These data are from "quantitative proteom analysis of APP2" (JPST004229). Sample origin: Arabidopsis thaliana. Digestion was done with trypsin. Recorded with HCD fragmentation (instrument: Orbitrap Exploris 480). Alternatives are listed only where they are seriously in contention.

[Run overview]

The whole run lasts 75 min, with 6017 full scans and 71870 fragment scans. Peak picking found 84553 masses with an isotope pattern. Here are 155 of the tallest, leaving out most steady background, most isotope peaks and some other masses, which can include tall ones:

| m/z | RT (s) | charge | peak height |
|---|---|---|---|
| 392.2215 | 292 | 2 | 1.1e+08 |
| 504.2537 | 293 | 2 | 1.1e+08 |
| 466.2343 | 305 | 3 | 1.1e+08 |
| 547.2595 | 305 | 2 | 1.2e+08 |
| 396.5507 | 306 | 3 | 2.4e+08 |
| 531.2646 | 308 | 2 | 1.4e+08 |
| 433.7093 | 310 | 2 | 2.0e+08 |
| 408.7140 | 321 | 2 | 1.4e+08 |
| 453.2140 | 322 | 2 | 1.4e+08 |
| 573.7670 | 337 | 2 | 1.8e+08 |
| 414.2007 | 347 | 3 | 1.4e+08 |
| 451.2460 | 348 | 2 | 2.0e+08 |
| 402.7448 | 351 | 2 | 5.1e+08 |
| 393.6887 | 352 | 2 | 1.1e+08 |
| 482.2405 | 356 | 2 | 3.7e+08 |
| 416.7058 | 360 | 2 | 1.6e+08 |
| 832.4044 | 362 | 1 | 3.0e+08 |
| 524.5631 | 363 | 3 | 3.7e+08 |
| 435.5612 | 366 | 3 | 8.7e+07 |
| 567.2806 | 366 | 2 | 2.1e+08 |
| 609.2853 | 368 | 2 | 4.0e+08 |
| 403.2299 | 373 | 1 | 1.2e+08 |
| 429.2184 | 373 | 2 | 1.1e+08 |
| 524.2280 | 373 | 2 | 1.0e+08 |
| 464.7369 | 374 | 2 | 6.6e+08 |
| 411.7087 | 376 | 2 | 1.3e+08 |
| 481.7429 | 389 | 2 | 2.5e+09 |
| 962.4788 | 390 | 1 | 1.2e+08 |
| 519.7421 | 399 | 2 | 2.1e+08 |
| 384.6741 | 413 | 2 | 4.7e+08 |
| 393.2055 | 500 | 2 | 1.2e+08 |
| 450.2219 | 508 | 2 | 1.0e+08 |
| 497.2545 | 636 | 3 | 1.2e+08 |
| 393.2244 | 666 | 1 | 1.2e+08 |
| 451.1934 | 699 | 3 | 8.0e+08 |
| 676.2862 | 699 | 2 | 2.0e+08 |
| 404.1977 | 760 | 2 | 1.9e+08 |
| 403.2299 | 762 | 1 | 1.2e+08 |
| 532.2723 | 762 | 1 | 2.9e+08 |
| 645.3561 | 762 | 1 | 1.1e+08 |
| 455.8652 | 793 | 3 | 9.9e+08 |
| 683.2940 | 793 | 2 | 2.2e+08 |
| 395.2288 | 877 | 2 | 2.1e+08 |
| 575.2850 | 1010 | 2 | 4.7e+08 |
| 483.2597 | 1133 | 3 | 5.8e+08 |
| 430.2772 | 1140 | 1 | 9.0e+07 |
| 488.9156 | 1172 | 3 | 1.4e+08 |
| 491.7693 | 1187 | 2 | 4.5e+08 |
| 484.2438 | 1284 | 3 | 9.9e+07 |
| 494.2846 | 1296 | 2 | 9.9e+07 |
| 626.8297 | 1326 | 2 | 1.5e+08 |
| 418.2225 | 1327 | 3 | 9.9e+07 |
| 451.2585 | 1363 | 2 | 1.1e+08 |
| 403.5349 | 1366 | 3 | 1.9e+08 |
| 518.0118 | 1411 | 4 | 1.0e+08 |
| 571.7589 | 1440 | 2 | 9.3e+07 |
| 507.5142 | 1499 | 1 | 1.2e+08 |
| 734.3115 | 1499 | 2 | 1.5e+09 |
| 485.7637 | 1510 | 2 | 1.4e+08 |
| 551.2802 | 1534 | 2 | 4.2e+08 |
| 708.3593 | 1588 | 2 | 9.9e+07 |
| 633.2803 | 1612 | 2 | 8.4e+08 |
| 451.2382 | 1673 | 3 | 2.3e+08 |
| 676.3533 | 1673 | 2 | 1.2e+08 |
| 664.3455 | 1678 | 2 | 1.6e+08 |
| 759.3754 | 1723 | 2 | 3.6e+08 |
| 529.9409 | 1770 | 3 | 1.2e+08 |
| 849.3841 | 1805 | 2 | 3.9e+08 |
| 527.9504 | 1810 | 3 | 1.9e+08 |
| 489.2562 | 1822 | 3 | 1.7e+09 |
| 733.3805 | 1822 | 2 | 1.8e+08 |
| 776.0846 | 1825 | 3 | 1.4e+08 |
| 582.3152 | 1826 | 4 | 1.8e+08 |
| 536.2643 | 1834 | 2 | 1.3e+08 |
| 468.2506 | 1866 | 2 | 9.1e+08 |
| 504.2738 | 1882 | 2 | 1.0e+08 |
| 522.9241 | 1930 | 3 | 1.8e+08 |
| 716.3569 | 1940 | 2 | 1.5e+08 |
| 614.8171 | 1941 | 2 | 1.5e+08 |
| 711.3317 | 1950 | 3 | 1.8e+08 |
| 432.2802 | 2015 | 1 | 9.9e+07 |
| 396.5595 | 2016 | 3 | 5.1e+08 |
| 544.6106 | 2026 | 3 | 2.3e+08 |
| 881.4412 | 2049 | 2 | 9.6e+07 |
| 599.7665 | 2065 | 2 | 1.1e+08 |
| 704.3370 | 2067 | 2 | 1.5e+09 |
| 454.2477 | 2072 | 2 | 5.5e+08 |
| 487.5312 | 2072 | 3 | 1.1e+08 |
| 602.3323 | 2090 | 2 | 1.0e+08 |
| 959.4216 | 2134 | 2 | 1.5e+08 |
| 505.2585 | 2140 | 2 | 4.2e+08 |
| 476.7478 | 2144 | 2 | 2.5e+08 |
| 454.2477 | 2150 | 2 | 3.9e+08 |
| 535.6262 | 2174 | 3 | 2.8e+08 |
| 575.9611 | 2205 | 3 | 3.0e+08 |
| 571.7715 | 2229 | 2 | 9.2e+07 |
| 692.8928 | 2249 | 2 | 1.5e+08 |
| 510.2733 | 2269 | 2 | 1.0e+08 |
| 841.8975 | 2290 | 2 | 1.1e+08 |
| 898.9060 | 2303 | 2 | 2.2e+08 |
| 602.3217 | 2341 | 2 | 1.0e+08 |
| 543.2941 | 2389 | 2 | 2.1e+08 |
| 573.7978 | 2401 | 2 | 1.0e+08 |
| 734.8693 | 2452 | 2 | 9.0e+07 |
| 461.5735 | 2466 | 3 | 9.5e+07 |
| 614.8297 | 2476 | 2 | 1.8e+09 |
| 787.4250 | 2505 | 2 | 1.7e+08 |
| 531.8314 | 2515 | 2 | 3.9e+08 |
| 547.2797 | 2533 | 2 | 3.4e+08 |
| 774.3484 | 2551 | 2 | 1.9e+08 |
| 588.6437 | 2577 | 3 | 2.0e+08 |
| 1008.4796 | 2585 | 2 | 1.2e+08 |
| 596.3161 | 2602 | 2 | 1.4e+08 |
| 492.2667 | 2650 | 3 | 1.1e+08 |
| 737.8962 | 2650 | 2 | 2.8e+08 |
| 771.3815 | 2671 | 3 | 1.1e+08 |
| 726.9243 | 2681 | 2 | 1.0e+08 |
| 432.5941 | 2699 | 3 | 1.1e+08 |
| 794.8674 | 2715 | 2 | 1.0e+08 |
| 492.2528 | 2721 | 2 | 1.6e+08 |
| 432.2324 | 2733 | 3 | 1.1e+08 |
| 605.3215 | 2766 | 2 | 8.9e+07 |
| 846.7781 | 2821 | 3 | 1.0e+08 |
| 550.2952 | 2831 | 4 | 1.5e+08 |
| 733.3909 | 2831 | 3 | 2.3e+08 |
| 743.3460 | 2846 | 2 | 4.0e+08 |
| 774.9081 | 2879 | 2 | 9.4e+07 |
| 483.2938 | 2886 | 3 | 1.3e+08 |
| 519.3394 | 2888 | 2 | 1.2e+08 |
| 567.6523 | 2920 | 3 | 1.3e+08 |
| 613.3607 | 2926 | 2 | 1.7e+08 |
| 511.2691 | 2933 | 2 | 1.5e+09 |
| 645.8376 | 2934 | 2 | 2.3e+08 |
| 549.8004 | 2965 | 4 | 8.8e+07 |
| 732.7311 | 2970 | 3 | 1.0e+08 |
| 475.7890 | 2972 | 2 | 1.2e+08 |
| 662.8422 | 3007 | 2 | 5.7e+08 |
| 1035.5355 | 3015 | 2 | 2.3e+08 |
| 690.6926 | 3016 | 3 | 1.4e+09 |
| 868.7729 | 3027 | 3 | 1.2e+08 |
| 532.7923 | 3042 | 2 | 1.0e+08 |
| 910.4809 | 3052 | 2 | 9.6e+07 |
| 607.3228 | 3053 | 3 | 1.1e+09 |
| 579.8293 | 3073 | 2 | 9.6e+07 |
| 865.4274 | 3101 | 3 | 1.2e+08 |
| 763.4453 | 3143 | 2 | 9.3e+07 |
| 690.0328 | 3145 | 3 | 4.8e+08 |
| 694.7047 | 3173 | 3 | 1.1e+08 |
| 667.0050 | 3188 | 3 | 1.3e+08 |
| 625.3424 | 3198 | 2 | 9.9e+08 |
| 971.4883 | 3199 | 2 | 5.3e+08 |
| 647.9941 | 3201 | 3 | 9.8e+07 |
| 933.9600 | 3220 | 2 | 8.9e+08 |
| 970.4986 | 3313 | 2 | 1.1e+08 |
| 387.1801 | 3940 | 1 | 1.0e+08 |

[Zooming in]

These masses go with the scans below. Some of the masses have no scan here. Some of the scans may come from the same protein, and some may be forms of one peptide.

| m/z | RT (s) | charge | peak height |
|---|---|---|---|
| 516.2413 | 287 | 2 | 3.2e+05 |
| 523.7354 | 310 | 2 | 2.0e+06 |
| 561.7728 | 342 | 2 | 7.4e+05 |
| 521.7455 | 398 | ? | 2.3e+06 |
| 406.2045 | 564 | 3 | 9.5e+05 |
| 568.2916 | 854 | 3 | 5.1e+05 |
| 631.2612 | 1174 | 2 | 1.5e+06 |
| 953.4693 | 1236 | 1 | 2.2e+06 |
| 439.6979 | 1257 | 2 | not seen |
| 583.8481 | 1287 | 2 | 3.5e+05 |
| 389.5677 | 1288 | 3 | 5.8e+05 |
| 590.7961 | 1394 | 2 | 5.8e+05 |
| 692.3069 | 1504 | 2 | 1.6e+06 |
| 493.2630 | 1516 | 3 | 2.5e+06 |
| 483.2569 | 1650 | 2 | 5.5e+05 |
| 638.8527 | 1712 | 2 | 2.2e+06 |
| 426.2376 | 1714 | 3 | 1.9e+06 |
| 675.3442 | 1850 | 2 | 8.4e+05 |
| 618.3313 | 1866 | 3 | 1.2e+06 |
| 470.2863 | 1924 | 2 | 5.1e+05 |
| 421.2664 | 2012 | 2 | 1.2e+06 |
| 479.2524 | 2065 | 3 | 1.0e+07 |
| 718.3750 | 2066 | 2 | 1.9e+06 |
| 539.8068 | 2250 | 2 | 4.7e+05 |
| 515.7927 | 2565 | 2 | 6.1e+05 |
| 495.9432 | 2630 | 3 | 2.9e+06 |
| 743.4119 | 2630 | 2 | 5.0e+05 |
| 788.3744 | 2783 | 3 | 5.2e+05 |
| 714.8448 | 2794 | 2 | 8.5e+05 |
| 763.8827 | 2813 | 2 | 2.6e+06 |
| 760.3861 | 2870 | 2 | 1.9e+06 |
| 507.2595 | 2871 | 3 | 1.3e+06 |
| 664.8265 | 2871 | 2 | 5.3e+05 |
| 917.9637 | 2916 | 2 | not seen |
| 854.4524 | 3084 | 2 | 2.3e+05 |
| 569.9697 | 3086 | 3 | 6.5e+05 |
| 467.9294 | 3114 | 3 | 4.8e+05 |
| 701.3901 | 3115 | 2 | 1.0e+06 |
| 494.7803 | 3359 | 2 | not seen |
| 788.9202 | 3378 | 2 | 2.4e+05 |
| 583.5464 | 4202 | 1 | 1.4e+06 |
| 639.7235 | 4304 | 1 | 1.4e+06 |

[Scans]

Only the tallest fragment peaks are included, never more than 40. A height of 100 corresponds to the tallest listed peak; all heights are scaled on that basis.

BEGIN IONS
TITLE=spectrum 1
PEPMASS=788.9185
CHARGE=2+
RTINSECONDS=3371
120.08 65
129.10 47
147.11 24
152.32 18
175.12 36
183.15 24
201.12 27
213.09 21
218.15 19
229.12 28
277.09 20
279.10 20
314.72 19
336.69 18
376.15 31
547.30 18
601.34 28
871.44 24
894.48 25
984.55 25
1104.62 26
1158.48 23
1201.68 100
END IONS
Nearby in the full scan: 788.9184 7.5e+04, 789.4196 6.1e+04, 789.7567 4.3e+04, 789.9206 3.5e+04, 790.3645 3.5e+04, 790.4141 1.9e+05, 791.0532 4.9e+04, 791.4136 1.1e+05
Peptide call: VEM(ox)PPLSFLTDLAK
Conf.: almost certain
Close rivals: none
Interpreted peaks: y11 at 1201.68, immonium F at 120.08, y1-H2O at 129.10, b3 at 376.15, y11++ at 601.34, b2 at 229.12, a2 at 201.12, y10 at 1104.62, y8 at 894.48, y1 at 147.11, y2 at 218.15, y5 at 547.30

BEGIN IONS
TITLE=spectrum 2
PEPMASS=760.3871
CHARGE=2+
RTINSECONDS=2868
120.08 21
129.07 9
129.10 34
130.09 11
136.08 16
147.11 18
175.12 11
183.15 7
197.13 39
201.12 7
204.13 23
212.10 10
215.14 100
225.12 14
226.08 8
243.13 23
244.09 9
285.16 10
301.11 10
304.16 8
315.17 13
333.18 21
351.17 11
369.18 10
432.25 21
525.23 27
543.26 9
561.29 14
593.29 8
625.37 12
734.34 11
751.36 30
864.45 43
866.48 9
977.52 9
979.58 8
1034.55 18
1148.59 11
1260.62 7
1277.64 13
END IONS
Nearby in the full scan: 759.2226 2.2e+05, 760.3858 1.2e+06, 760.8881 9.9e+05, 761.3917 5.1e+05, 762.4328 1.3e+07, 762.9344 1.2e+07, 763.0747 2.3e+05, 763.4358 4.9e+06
Peptide call: EIENGILW(kyn)EVEGK
Conf.: highly likely
Close rivals: none
Interpreted peaks: a2 at 215.14, y7 at 864.45, y1-H2O at 129.10, y6 at 751.36, b5-H2O at 525.23, y2 at 204.13, b2 at 243.13, y3 at 333.18, y4 at 432.25, y1 at 147.11, y9 at 1034.55, y5 at 561.29, b2-H2O at 225.12, y3-H2O at 315.17, y11 at 1277.64, y1-NH3 at 130.09, y10 at 1148.59, y6-NH3 at 734.34, internal ENG at 301.11, internal NGI at 285.16, y8 at 977.52, internal EN at 244.09, internal LW(kyn) at 304.16, internal EN-H2O at 226.08, y11-NH3 at 1260.62

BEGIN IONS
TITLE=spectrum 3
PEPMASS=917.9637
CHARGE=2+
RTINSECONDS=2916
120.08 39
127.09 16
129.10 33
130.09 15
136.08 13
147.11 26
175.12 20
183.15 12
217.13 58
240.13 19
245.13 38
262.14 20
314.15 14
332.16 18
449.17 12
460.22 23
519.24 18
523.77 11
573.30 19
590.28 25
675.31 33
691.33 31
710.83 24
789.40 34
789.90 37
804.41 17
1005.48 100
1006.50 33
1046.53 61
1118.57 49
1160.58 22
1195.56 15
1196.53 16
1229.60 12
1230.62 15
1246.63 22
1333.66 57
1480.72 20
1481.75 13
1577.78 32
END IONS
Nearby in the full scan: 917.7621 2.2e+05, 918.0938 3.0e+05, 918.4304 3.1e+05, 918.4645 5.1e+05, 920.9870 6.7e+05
Peptide call: GSLPFSQISNLTAQEDK
Conf.: almost certain
Close rivals: none
Interpreted peaks: y9 at 1005.48, internal PF-CO at 217.13, y12 at 1333.66, y10 at 1118.57, immonium F at 120.08, internal PF at 245.13, y14++ isotope at 789.90, y14++ at 789.40, y1-H2O at 129.10, y14 at 1577.78, y6 at 691.33, y1 at 147.11, y5 at 590.28, internal PFSQ at 460.22, y11 at 1246.63, y13 at 1480.72, y2 at 262.14, b3-H2O at 240.13, internal PFSQI at 573.30, internal PFS at 332.16, y4 at 519.24, y7 at 804.41, y1-NH3 at 130.09, internal PFS-H2O at 314.15, y11-NH3 at 1229.60

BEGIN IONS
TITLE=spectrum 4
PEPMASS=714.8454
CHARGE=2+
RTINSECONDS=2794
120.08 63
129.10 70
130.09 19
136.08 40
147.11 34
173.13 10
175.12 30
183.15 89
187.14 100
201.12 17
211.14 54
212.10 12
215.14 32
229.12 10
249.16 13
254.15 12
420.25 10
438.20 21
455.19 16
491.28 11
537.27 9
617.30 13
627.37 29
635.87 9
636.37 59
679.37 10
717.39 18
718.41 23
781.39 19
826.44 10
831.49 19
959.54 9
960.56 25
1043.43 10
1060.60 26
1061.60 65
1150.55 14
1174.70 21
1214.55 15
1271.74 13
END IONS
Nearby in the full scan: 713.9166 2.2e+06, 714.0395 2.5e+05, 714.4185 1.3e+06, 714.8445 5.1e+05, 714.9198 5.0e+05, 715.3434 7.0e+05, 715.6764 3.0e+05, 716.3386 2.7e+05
Peptide call: TIFGDNPFVSM(ox)GK
Conf.: highly likely
Close rivals: none
Interpreted peaks: a2 at 187.14, y1-H2O at 129.10, immonium F at 120.08, y1 at 147.11, b2 at 215.14, y4 at 438.20, y7 at 781.39, y1-NH3 at 130.09, y7-CH4SO at 717.39, y11 at 1214.55, y11-CH4SO at 1150.55, y5 at 537.27

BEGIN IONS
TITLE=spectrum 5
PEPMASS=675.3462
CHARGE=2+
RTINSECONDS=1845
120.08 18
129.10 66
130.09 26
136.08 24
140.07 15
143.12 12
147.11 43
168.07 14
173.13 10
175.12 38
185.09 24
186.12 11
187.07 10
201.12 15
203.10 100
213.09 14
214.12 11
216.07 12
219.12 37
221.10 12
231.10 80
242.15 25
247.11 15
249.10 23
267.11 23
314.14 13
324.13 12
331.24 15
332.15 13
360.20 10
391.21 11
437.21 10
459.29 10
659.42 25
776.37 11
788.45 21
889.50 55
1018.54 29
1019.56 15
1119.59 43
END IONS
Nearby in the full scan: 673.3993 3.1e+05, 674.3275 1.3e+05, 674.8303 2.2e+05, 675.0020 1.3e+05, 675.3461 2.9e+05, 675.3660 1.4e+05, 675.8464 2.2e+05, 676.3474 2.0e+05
Peptide call: TETETESLQALK
Conf.: almost certain
Close rivals: none
Interpreted peaks: a2 at 203.10, b2 at 231.10, y1-H2O at 129.10, y8 at 889.50, y10 at 1119.59, y1 at 147.11, y9 at 1018.54, y1-NH3 at 130.09, y6 at 659.42, internal LQ at 242.15, y7 at 788.45, y3 at 331.24, internal SL at 201.12, b2-H2O at 213.09, b3 at 332.15, b3-H2O at 314.14, y4 at 459.29, internal SL-CO at 173.13

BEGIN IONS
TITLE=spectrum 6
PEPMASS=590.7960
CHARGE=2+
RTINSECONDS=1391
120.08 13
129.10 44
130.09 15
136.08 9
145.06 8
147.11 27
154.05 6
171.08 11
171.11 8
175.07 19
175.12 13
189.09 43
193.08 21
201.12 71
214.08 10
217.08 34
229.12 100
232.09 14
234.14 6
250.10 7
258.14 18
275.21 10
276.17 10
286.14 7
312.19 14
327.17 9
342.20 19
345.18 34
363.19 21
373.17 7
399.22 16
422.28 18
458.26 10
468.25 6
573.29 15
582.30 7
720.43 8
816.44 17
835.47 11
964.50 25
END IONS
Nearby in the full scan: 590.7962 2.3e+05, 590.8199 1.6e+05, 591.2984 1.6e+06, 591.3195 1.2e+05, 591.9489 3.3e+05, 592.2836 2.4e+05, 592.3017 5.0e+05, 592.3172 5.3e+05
Peptide call: SEEDQAVFKK
Conf.: almost certain
Close rivals: none
Interpreted peaks: y1-H2O at 129.10, a2 at 189.09, b2 at 217.08, y1 at 147.11, y8 at 964.50, y3 at 422.28, y1-NH3 at 130.09, immonium F at 120.08, y7 at 835.47, y2 at 275.21, y6 at 720.43

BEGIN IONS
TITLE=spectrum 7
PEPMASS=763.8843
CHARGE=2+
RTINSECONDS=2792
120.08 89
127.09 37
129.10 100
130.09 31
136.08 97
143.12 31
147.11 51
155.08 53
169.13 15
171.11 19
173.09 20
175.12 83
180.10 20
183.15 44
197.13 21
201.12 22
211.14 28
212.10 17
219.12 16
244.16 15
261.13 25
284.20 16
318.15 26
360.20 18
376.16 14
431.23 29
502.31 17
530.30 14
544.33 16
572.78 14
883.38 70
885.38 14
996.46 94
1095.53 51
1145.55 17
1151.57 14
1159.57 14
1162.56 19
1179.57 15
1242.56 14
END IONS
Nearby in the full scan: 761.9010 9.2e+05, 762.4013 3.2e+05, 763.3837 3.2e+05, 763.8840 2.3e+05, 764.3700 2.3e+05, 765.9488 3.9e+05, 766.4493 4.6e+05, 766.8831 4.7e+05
Peptide call: LGIM(ox)VISDEVYDR picked at isotope +1
Conf.: almost certain
Close rivals: none
Interpreted peaks: immonium Y at 136.08, y8 at 996.46, y1 at 175.12, y7 at 883.38, y9 at 1095.53, a2 at 143.12, b4 at 431.23, internal GIM(ox) at 318.15, b2 at 171.11, internal IM(ox)V at 360.20, b3 at 284.20, b5 at 530.30, y10 at 1242.56

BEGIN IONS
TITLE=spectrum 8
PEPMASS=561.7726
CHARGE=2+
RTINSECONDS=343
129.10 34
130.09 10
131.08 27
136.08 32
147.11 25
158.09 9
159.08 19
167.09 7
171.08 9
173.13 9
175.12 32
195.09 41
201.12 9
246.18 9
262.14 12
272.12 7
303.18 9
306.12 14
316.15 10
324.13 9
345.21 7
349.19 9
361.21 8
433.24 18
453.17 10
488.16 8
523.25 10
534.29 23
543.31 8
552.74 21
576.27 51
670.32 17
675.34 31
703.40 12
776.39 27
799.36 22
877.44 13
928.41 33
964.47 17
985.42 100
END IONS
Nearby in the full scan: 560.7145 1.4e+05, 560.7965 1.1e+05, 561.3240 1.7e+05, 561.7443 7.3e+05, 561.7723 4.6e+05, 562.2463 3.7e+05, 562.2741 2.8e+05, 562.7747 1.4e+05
Peptide call: SASTTVGSEQR
Conf.: almost certain
Close rivals: none
Interpreted peaks: y5 at 576.27, y1 at 175.12, y6 at 675.34, y7 at 776.39, a2 at 131.08, b2 at 159.08, y9 at 964.47, y8 at 877.44, y1-NH3 at 158.09, y2 at 303.18

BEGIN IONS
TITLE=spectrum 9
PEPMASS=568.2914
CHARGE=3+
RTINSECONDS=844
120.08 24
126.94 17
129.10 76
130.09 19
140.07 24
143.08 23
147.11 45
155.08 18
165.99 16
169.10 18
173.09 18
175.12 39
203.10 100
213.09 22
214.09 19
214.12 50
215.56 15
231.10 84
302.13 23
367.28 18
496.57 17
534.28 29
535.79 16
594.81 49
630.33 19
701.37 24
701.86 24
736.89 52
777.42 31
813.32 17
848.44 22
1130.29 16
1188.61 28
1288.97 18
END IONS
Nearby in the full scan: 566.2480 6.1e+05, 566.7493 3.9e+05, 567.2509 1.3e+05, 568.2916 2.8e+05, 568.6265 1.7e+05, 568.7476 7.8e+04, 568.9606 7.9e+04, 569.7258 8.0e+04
Peptide call: TEAAAAPDKASGVSTQAK
Conf.: highly likely
Close rivals: none
Interpreted peaks: a2 at 203.10, b2 at 231.10, y1-H2O at 129.10, y16++ at 736.89, internal AAA at 214.12, y12++ at 594.81, y1 at 147.11, y8 at 777.42, y5 at 534.28, y12 at 1188.61, y15++ at 701.37, b3 at 302.13, internal AA at 143.08, b2-H2O at 213.09, y9 at 848.44, y1-NH3 at 130.09, y13++ at 630.33, internal AP at 169.10

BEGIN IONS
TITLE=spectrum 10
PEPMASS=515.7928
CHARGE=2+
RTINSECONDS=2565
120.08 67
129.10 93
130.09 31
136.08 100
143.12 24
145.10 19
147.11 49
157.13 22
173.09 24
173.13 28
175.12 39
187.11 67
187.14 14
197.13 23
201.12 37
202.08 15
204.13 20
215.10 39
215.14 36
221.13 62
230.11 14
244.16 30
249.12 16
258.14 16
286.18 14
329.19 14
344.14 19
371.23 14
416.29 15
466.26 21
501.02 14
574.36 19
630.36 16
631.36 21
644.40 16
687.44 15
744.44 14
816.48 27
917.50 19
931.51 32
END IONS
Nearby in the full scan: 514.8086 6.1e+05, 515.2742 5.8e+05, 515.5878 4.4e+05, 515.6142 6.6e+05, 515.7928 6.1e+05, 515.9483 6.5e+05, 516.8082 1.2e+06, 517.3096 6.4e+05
Peptide call: VDELKEIGK
Conf.: almost certain
Close rivals: none
Interpreted peaks: y1-H2O at 129.10, a2 at 187.11, y1 at 147.11, b2 at 215.10, y8 at 931.51, y1-NH3 at 130.09, y7 at 816.48, y8++ at 466.26, y2 at 204.13, y5 at 574.36, b3 at 344.14, y6 at 687.44, internal ELK at 371.23

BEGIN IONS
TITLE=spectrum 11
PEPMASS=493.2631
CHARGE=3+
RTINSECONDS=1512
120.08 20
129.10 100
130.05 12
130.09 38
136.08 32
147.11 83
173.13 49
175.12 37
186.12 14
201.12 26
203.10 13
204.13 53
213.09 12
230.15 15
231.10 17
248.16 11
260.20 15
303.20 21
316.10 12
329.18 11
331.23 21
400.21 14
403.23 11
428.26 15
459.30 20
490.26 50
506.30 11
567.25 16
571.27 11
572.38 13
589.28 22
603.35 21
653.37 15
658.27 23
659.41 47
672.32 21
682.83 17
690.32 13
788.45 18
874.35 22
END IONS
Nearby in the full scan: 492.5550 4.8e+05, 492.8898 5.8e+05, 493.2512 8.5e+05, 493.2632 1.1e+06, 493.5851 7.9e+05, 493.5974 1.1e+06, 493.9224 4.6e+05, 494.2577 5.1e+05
Against scan 5, the neutral mass is about 128.09 Da heavier. The peaks in common include scan 5's y1, y3, y4, y6 and y7.
Peptide call: KTETETESLQALK
Conf.: almost certain
Close rivals: none
Interpreted peaks: y1-H2O at 129.10, y1 at 147.11, y6 at 659.41, y1-NH3 at 130.09, b5 at 589.28, b6-H2O at 672.32, y3 at 331.23, y4 at 459.30, y7 at 788.45, b2 at 230.15, y2 at 260.20, b6 at 690.32, y5 at 572.38, internal SLQ at 329.18, b5-H2O at 571.27

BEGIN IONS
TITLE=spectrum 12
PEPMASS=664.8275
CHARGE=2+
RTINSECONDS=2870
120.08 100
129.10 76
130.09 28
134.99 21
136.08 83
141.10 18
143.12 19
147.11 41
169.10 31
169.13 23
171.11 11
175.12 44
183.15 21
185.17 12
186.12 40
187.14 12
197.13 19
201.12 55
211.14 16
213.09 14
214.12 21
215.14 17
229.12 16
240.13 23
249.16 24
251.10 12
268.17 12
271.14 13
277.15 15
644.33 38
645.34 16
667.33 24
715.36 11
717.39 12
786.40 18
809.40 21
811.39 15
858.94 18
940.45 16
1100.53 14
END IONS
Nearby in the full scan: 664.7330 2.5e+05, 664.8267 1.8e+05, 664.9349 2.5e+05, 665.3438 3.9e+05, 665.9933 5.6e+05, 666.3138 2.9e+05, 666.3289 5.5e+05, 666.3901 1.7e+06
Peptide call: GAFLEALDSYSR
Conf.: highly likely
Close rivals: none
Interpreted peaks: immonium F at 120.08, immonium Y at 136.08, y1 at 175.12, y8 at 940.45, y7 at 811.39

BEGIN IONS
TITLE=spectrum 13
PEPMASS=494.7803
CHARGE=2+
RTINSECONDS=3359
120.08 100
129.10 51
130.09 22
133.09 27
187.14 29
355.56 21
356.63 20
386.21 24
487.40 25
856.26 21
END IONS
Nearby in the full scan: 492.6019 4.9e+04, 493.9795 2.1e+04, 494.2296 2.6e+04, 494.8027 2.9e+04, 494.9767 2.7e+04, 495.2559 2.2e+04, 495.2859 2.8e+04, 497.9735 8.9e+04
Peptide call: KSKTASPNR
Conf.: about even
Close rivals: none
Interpreted peaks: y3 at 386.21

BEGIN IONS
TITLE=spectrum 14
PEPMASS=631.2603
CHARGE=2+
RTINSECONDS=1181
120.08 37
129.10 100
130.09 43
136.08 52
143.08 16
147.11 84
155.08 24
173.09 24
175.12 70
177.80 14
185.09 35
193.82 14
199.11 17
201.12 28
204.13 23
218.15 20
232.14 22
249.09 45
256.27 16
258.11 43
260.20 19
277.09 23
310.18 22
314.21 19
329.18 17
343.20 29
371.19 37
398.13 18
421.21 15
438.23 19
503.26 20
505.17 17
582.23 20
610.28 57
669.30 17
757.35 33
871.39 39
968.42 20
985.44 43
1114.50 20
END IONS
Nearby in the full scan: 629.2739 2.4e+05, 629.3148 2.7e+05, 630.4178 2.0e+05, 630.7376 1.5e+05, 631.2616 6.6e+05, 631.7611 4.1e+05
Peptide call: M(ox)ENNFGDQYK
Conf.: almost certain
Close rivals: none
Interpreted peaks: y1-H2O at 129.10, y1 at 147.11, y5 at 610.28, immonium Y at 136.08, a2 at 249.09, y1-NH3 at 130.09, y8 at 985.44, y7 at 871.39, immonium F at 120.08, y6 at 757.35, b2 at 277.09, y2 at 310.18, y8-NH3 at 968.42, y9 at 1114.50, y3 at 438.23, b4 at 505.17, y3-NH3 at 421.21

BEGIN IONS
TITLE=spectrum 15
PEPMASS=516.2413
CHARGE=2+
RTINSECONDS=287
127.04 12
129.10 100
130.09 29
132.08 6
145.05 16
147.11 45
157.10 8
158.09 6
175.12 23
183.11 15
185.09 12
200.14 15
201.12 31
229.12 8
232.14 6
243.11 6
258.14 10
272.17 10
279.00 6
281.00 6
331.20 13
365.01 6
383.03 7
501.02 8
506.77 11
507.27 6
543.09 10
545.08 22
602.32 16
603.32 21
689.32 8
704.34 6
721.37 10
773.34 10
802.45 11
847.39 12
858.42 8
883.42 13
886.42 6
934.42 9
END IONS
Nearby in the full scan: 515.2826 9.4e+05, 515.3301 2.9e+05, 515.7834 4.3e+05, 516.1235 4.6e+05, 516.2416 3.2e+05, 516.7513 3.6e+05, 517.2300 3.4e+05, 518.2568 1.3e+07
Peptide call: unassigned

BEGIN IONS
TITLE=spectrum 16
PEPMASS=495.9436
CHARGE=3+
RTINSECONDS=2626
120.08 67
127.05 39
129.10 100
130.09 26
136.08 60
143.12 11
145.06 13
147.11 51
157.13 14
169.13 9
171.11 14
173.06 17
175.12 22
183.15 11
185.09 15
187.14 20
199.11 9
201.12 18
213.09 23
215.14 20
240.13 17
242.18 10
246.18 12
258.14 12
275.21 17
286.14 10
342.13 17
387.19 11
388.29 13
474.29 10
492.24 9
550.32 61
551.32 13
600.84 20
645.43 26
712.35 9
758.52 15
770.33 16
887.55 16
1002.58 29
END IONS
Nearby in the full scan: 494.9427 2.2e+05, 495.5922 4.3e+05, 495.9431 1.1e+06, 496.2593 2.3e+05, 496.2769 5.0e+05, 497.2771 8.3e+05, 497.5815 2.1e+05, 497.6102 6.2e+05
Peptide call: GDITPDELSAVIKK
Conf.: almost certain
Close rivals: none
Interpreted peaks: y1-H2O at 129.10, y10++ at 550.32, y1 at 147.11, y9 at 1002.58, y1-NH3 at 130.09, y6 at 645.43, y11++ at 600.84, b2 at 173.06, y2 at 275.21, internal PDE at 342.13, y8 at 887.55, y7 at 758.52, y3 at 388.29, a2 at 145.06, a3 at 258.14, b4 at 387.19, b3 at 286.14

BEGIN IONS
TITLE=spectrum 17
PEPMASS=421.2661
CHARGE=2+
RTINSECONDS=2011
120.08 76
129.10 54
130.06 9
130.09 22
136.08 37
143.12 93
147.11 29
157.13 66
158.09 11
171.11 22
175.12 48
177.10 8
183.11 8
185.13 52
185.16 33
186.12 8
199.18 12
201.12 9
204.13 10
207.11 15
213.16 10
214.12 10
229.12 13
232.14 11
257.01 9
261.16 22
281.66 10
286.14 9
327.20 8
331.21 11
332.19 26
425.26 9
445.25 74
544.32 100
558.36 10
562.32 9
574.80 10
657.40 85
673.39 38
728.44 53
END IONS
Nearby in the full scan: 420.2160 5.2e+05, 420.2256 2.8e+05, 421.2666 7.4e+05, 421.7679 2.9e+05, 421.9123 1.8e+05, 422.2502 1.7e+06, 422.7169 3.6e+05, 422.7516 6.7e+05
Peptide call: LAIVNVGR
Conf.: almost certain
Close rivals: none
Interpreted peaks: y5 at 544.32, y6 at 657.40, y4 at 445.25, a2 at 157.13, y7 at 728.44, b2 at 185.13, y1 at 175.12, internal IV-CO at 185.16, y2 at 232.14, y1-NH3 at 158.09, y3 at 331.21, internal VN at 214.12, internal IV at 213.16, internal VN-CO at 186.12, internal IVN at 327.20

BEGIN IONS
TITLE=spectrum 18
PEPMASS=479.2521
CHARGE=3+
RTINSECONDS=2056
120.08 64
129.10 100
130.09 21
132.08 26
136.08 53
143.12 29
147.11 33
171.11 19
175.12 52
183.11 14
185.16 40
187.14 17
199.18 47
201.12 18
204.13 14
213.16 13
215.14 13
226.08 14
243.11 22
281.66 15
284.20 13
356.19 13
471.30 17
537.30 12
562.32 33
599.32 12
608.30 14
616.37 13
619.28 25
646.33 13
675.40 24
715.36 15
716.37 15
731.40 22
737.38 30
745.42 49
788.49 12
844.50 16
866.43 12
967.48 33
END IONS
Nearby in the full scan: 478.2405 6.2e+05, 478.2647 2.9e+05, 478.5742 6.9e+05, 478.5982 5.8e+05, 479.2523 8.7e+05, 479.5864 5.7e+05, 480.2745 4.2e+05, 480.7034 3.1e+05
Peptide call: NQIITEAEDFKK
Conf.: almost certain
Close rivals: none
Interpreted peaks: y1-H2O at 129.10, immonium F at 120.08, y8 at 967.48, y1 at 147.11, y6 at 737.38, b2 at 243.11, y1-NH3 at 130.09, b2-NH3 at 226.08, b3 at 356.19, y7 at 866.43, y4 at 537.30

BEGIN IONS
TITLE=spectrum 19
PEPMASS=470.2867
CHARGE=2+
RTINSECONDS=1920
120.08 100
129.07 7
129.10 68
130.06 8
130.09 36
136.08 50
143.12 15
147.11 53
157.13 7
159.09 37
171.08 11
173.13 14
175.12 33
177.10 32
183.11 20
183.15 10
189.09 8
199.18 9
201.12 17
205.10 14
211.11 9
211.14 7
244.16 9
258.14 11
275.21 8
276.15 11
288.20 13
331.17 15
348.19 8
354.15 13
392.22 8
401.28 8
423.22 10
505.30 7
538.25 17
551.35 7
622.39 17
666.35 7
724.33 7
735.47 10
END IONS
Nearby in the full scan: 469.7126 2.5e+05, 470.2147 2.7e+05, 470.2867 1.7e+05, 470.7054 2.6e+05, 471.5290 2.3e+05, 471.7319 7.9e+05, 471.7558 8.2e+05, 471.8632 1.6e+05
Peptide call: GFIAYIKK
Conf.: almost certain
Close rivals: none
Interpreted peaks: immonium F at 120.08, y1-H2O at 129.10, y1 at 147.11, immonium Y at 136.08, y1-NH3 at 130.09, a2 at 177.10, y5 at 622.39, b2 at 205.10, y6 at 735.47, internal IAY at 348.19, y2 at 275.21, y4 at 551.35

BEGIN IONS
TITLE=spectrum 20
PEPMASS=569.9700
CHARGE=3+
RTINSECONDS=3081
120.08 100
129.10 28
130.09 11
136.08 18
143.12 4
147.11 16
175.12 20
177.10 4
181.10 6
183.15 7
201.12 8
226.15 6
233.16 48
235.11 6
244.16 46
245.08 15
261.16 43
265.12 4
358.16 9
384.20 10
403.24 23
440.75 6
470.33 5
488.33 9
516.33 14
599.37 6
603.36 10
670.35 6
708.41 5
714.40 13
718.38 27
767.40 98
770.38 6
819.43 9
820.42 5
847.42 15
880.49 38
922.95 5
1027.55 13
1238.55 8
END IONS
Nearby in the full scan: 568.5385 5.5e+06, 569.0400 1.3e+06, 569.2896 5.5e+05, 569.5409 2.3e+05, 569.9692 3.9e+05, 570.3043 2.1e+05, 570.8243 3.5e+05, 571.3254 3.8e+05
Peptide call: RVFISDEFDELLPK
Conf.: almost certain
Close rivals: none
Interpreted peaks: b2-NH3++ at 120.08, internal FI-CO at 233.16, y2 at 244.16, internal FI at 261.16, y1-H2O at 129.10, b6 at 718.38, b3 at 403.24, y1 at 147.11, b7 at 847.42, internal DE at 245.08, b4 at 516.33, y6 at 714.40, y1-NH3 at 130.09, b5 at 603.36, a7 at 819.43, internal DEL at 358.16, a4 at 488.33, internal IS at 201.12, b10 at 1238.55, y5 at 599.37, y2-H2O at 226.15, y4 at 470.33

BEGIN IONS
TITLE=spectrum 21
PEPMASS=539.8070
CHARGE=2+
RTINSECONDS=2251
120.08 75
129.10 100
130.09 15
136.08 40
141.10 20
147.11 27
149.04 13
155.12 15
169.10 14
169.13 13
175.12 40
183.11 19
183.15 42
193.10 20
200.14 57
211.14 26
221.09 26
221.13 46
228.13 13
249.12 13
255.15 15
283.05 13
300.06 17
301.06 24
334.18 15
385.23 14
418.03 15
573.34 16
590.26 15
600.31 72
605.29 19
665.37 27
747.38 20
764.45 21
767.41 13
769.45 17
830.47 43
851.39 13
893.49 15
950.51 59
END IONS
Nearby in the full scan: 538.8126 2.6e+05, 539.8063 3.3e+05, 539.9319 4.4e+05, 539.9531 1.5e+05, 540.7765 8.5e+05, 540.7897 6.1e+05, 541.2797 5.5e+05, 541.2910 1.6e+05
Peptide call: KGEVFVFPR
Conf.: almost certain
Close rivals: none
Interpreted peaks: immonium F at 120.08, y8 at 950.51, y1 at 175.12, y5 at 665.37, y6 at 764.45, y7 at 893.49, y2-NH3 at 255.15, b2-NH3 at 169.10

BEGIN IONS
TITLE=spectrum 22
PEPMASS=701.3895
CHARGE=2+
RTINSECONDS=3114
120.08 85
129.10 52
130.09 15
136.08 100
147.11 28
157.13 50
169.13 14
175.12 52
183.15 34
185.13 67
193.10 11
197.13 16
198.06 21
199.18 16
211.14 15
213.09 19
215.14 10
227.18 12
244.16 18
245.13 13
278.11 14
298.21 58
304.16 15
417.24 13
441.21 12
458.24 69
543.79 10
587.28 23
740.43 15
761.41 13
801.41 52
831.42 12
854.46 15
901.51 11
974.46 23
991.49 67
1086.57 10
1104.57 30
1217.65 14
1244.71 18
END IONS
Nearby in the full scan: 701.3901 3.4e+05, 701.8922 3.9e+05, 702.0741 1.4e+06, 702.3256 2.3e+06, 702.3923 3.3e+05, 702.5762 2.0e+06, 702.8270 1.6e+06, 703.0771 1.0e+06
Peptide call: AILLW(kyn)TLEPGER
Conf.: highly likely
Close rivals: none
Interpreted peaks: y4 at 458.24, y8 at 991.49, b2 at 185.13, b3 at 298.21, y7 at 801.41, y1 at 175.12, a2 at 157.13, y9 at 1104.57, y8-NH3 at 974.46, y5 at 587.28, internal IL-CO at 199.18, internal TL-H2O at 197.13, y2 at 304.16, y10 at 1217.65, y4-NH3 at 441.21, internal IL at 227.18, y9-H2O++ at 543.79, internal TL at 215.14

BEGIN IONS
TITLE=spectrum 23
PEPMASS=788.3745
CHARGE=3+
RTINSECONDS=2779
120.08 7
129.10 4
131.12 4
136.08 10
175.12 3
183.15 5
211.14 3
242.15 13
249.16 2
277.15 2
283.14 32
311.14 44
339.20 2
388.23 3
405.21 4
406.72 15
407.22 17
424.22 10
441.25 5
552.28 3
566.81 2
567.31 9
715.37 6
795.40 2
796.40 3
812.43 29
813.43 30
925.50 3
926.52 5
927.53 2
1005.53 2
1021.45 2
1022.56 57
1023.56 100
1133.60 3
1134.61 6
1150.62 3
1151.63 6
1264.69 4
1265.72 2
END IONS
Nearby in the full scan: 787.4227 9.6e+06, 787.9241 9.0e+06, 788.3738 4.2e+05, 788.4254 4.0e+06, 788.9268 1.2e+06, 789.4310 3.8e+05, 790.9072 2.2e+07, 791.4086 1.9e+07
Peptide call: unknown
Several fragments fit a peptide of similar m/z: FYLQPLPPTEAAAR, charge 2, m/z 787.42; its peaks: y1 at 175.12, b2 at 311.14, y4 at 388.23, b3 at 424.22, b4 at 552.28, y8 at 812.43, y10 at 1022.56, y11 at 1150.62

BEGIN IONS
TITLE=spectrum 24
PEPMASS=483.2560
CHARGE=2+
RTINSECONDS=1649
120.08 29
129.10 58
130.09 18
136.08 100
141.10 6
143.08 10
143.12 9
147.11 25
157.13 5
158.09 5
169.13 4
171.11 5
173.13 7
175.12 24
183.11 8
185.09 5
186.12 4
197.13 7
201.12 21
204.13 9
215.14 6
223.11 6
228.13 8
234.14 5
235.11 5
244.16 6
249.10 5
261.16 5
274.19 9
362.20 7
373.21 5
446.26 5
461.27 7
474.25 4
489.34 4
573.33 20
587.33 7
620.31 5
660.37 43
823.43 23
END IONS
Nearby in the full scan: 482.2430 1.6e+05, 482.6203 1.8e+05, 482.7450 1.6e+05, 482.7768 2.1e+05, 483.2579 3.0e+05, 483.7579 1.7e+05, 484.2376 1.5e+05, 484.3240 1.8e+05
Peptide call: AAYSGLEVR
Conf.: almost certain
Close rivals: none
Interpreted peaks: immonium Y at 136.08, y6 at 660.37, y1 at 175.12, y7 at 823.43, y5 at 573.33, b2 at 143.08, y2 at 274.19, internal GL-CO at 143.12, y1-NH3 at 158.09, internal GL at 171.11, internal AY at 235.11, prec-H2O++ at 474.25

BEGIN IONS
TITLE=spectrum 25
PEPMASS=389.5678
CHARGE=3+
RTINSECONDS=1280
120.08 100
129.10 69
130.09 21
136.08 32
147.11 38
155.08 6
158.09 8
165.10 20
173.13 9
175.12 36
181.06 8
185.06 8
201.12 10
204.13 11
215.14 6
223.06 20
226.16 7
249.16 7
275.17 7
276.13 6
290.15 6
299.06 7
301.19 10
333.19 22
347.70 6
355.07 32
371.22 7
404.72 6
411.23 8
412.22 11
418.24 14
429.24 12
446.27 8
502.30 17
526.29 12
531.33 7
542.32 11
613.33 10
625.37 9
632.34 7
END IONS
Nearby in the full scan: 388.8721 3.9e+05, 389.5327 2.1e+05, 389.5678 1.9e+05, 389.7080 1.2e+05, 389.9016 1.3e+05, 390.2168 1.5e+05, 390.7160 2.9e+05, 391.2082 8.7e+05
Peptide call: KPSVNVIQGPK
Conf.: almost certain
Close rivals: none
Interpreted peaks: y1-H2O at 129.10, y1 at 147.11, y1-NH3 at 130.09, b5 at 526.29, y4 at 429.24, y4-NH3 at 412.22, y5 at 542.32, y3 at 301.19, b6 at 625.37, y4-H2O at 411.23, b2 at 226.16

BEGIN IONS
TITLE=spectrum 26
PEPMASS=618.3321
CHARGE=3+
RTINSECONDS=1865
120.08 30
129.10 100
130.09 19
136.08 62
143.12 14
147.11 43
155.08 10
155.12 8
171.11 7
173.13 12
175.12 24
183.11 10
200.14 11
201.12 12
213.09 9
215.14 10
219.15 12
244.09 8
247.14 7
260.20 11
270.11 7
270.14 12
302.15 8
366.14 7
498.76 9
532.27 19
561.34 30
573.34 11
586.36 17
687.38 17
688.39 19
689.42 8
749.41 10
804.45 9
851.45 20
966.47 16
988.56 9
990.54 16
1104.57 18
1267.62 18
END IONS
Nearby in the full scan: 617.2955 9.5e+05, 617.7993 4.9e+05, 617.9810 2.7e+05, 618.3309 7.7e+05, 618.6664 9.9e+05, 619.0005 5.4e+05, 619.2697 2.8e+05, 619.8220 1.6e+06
Peptide call: KAVSTVYNGEDKPGFLK
Conf.: almost certain
Close rivals: none
Interpreted peaks: y1-H2O at 129.10, immonium Y at 136.08, y1 at 147.11, y5 at 561.34, immonium F at 120.08, y1-NH3 at 130.09, y11 at 1267.62, y10 at 1104.57, b6 at 586.36, y9 at 990.54, internal AV-CO at 143.12, internal TV at 201.12, internal TV-CO at 173.13, b2 at 200.14, y2 at 260.20, internal PG at 155.08, b2-NH3 at 183.11, b7 at 749.41, y7 at 804.45, internal PGF at 302.15, internal AV at 171.11

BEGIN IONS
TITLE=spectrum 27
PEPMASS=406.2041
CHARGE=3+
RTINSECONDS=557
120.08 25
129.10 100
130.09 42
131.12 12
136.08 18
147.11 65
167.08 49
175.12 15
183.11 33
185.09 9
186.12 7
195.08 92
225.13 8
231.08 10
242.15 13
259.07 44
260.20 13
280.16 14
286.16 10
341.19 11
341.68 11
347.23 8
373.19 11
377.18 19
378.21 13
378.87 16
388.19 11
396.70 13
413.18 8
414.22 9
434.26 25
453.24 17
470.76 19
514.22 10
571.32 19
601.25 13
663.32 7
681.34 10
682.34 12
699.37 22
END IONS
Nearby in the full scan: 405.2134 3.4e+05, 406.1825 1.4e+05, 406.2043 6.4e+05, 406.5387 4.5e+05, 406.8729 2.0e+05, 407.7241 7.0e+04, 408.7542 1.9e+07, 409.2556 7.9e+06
Peptide call: EM(ox)LQQHSSLK
Conf.: almost certain
Close rivals: none
Interpreted peaks: y1-H2O at 129.10, y1 at 147.11, b2-H2O at 259.07, y1-NH3 at 130.09, y4 at 434.26, y6 at 699.37, y8++ at 470.76, y5 at 571.32, y2 at 260.20, y6-NH3 at 682.34, y6-NH3++ at 341.68, y6-H2O++ at 341.19, y5++ at 286.16, y7++ at 414.22, y3 at 347.23

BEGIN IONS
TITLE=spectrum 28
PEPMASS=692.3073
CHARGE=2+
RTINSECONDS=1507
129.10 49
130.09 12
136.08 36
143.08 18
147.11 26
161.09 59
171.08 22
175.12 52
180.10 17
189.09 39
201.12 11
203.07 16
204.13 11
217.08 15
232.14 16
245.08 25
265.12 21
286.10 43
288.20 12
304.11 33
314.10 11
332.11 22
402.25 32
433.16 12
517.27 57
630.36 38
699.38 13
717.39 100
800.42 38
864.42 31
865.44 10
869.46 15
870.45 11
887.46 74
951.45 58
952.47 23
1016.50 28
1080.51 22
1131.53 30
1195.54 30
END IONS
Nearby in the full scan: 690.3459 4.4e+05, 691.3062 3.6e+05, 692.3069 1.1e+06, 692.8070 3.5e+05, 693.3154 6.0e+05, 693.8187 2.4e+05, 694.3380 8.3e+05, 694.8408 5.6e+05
Peptide call: TSDESM(ox)SIDNLR
Conf.: almost certain
Close rivals: none
Interpreted peaks: y6 at 717.39, y8-CH4SO at 887.46, a2 at 161.09, y8 at 951.45, y4 at 517.27, y1 at 175.12, b3-H2O at 286.10, b2 at 189.09, y5 at 630.36, b3 at 304.11, y3 at 402.25, y7 at 864.42, y10-CH4SO at 1131.53, y10 at 1195.54, y9-CH4SO at 1016.50, internal DE at 245.08, b2-H2O at 171.08, y9 at 1080.51, internal SDE at 332.11, internal SD at 203.07, internal ES at 217.08, y6-H2O at 699.38, y2 at 288.20, b4 at 433.16, internal SI at 201.12, internal SDE-H2O at 314.10

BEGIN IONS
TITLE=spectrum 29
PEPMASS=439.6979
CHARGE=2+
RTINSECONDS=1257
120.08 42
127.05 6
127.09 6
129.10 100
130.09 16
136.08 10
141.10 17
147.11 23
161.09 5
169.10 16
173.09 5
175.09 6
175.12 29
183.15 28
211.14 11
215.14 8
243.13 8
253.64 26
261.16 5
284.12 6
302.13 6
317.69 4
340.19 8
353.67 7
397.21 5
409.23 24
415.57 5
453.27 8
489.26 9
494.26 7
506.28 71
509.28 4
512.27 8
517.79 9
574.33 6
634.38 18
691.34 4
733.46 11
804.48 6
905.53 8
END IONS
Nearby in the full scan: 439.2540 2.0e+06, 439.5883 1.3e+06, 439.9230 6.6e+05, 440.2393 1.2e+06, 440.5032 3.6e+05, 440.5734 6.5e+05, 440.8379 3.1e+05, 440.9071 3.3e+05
Peptide call: GDPEDAFK
Conf.: highly likely
Close rivals: none
Interpreted peaks: y1-H2O at 129.10, immonium F at 120.08, y1 at 147.11, y1-NH3 at 130.09, y6++ at 353.67
Further peaks fit a co-eluting peptide: APIETAVKPPHR, charge 3, m/z 439.25; its peaks: b2 at 169.10, y1 at 175.12, y3 at 409.23, y4 at 506.28, b5 at 512.27, y5 at 634.38, y7 at 804.48, y8 at 905.53

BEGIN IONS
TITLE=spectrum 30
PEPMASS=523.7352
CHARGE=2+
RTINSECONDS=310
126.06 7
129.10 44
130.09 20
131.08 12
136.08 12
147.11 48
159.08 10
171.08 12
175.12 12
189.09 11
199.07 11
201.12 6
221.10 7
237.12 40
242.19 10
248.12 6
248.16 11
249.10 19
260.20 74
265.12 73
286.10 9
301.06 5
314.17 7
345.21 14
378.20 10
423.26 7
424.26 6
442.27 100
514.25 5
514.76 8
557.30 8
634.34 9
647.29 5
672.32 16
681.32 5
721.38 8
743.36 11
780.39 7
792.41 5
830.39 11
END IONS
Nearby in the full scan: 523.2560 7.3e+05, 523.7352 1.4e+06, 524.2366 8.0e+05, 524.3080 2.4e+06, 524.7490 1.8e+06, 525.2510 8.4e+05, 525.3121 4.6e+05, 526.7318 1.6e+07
Peptide call: ESSADDPPTK
Conf.: almost certain
Close rivals: none
Interpreted peaks: y4 at 442.27, y1 at 147.11, y1-H2O at 129.10, y1-NH3 at 130.09, y6 at 672.32, y3 at 345.21, y8 at 830.39, a2 at 189.09, b2-H2O at 199.07, y2 at 248.16, y7 at 743.36, b3-H2O at 286.10, y5 at 557.30, y4-H2O at 424.26

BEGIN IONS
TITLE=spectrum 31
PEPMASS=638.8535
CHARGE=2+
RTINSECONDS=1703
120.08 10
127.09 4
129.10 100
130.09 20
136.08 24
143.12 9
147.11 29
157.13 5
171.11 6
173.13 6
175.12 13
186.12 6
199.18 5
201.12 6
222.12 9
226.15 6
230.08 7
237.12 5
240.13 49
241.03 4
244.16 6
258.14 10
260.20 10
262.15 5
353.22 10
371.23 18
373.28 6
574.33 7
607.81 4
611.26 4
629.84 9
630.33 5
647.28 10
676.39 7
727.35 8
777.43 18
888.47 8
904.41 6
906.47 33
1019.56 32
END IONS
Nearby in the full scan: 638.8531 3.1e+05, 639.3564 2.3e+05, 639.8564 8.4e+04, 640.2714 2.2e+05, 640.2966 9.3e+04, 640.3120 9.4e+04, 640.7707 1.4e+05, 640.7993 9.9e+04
Peptide call: EKIETSTDILK
Conf.: almost certain
Close rivals: none
Interpreted peaks: y1-H2O at 129.10, b2-H2O at 240.13, y8 at 906.47, y9 at 1019.56, y1 at 147.11, y1-NH3 at 130.09, y7 at 777.43, b3 at 371.23, b3-H2O at 353.22, b2 at 258.14, y2 at 260.20, prec-H2O++ at 629.84, y8-H2O at 888.47, y6 at 676.39, y10++ at 574.33, y3 at 373.28, b8 at 904.41

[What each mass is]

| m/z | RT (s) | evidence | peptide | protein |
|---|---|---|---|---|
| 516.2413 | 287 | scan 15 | unlabelled | - |
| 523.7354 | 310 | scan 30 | ESSADDPPTK | EGY2 |
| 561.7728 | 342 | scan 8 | SASTTVGSEQR | PSAT2 |
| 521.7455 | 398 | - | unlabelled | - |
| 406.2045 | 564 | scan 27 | EM(ox)LQQHSSLK | HSP90-7 |
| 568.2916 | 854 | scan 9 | TEAAAAPDKASGVSTQAK | Expressed protein (O80858) |
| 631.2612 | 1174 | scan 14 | M(ox)ENNFGDQYK | EGY2 |
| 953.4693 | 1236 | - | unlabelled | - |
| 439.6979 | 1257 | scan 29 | GDPEDAFK | Uncharacterized protein (A0A654EUS8) |
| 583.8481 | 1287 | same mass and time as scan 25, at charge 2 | KPSVNVIQGPK | At2g20760 |
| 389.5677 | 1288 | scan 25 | KPSVNVIQGPK | At2g20760 |
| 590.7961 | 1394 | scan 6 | SEEDQAVFKK | TCTP1 |
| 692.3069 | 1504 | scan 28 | TSDESM(ox)SIDNLR | BFA1 |
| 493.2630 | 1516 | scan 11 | KTETETESLQALK | SUR1 |
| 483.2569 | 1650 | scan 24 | AAYSGLEVR | SUR1 |
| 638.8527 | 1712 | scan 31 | EKIETSTDILK | Uncharacterized protein (A0A654EUS8) |
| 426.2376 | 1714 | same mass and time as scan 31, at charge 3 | EKIETSTDILK | Uncharacterized protein (A0A654EUS8) |
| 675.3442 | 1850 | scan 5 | TETETESLQALK | SUR1 |
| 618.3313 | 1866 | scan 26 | KAVSTVYNGEDKPGFLK | STR4 |
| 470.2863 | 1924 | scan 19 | GFIAYIKK | TCTP1 |
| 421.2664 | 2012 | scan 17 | LAIVNVGR | RPN11 |
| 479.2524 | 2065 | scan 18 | NQIITEAEDFKK | At2g20760 |
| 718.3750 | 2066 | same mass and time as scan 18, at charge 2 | NQIITEAEDFKK | At2g20760 |
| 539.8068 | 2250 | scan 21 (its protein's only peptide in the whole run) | KGEVFVFPR | GLP10 (rests on one peptide) |
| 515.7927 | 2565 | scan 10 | VDELKEIGK | STR4 |
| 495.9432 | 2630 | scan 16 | GDITPDELSAVIKK | Uncharacterized protein (A0A654EUS8) |
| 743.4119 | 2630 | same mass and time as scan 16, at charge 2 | GDITPDELSAVIKK | Uncharacterized protein (A0A654EUS8) |
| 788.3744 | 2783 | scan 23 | unlabelled | - |
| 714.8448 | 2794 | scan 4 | TIFGDNPFVSM(ox)GK | SUR1 |
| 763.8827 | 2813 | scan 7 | LGIM(ox)VISDEVYDR picked at isotope +1 | SUR1 |
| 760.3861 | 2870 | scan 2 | EIENGILW(kyn)EVEGK | TCTP1 |
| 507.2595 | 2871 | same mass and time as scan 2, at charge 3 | EIENGILW(kyn)EVEGK | TCTP1 |
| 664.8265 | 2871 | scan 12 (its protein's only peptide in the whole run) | GAFLEALDSYSR | EP3 (rests on one peptide) |
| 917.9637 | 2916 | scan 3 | GSLPFSQISNLTAQEDK | ITPK1 |
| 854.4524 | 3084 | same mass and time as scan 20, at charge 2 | RVFISDEFDELLPK | HSP90-7 |
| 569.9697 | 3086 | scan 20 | RVFISDEFDELLPK | HSP90-7 |
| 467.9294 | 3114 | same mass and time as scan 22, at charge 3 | AILLW(kyn)TLEPGER | ANN1 |
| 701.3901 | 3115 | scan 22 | AILLW(kyn)TLEPGER | ANN1 |
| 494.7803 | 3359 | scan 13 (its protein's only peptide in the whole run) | KSKTASPNR (uncertain) | Uncharacterized protein (A0A178UHA9), if the peptide is right (rests on one peptide) |
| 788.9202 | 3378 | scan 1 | VEM(ox)PPLSFLTDLAK | ITPK1 |
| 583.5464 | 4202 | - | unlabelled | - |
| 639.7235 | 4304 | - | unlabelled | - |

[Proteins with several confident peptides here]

- Scans 1 and 3: 2 peptides of Inositol-tetrakisphosphate 1-kinase 1 (ITPK1, Q9SBA5). These scans cover residues 217-233 and 246-259 of its 319 residues.
- Scans 2, 6 and 19: 3 peptides of Translationally-controlled tumor protein 1 (TCTP1, P31265). These scans cover residues 22-34, 86-93 and 103-112 of its 168 residues.
- Scans 4, 5, 7, 11 and 24: 5 peptides of S-alkyl-thiohydroximate lyase SUR1 (SUR1, Q9SIV0). These scans cover residues 172-180, 236-261 and 442-454 of its 462 residues.
- Scans 10 and 26: 2 peptides of Rhodanese-like domain-containing protein 4, chloroplastic (STR4, Q9M158). These scans cover residues 173-189 and 344-352 of its 466 residues.
- Scans 14 and 30: 2 peptides of Probable zinc metalloprotease EGY2, chloroplastic (EGY2, Q9FFK3). These scans cover residues 85-94 and 230-239 of its 556 residues.
- Scans 16, 29 and 31: 3 peptides of Uncharacterized protein (At2g21385, A0A654EUS8). These scans cover residues 64-71, 146-156 and 278-291 of its 330 residues.
- Scans 18 and 25: 2 peptides of Clathrin light chain 1 (At2g20760, Q9SKU1). These scans cover residues 134-145 and 211-221 of its 338 residues.
- Scans 20 and 27: 2 peptides of Endoplasmin homolog (HSP90-7, Q9STX5). These scans cover residues 422-435 and 456-465 of its 823 residues.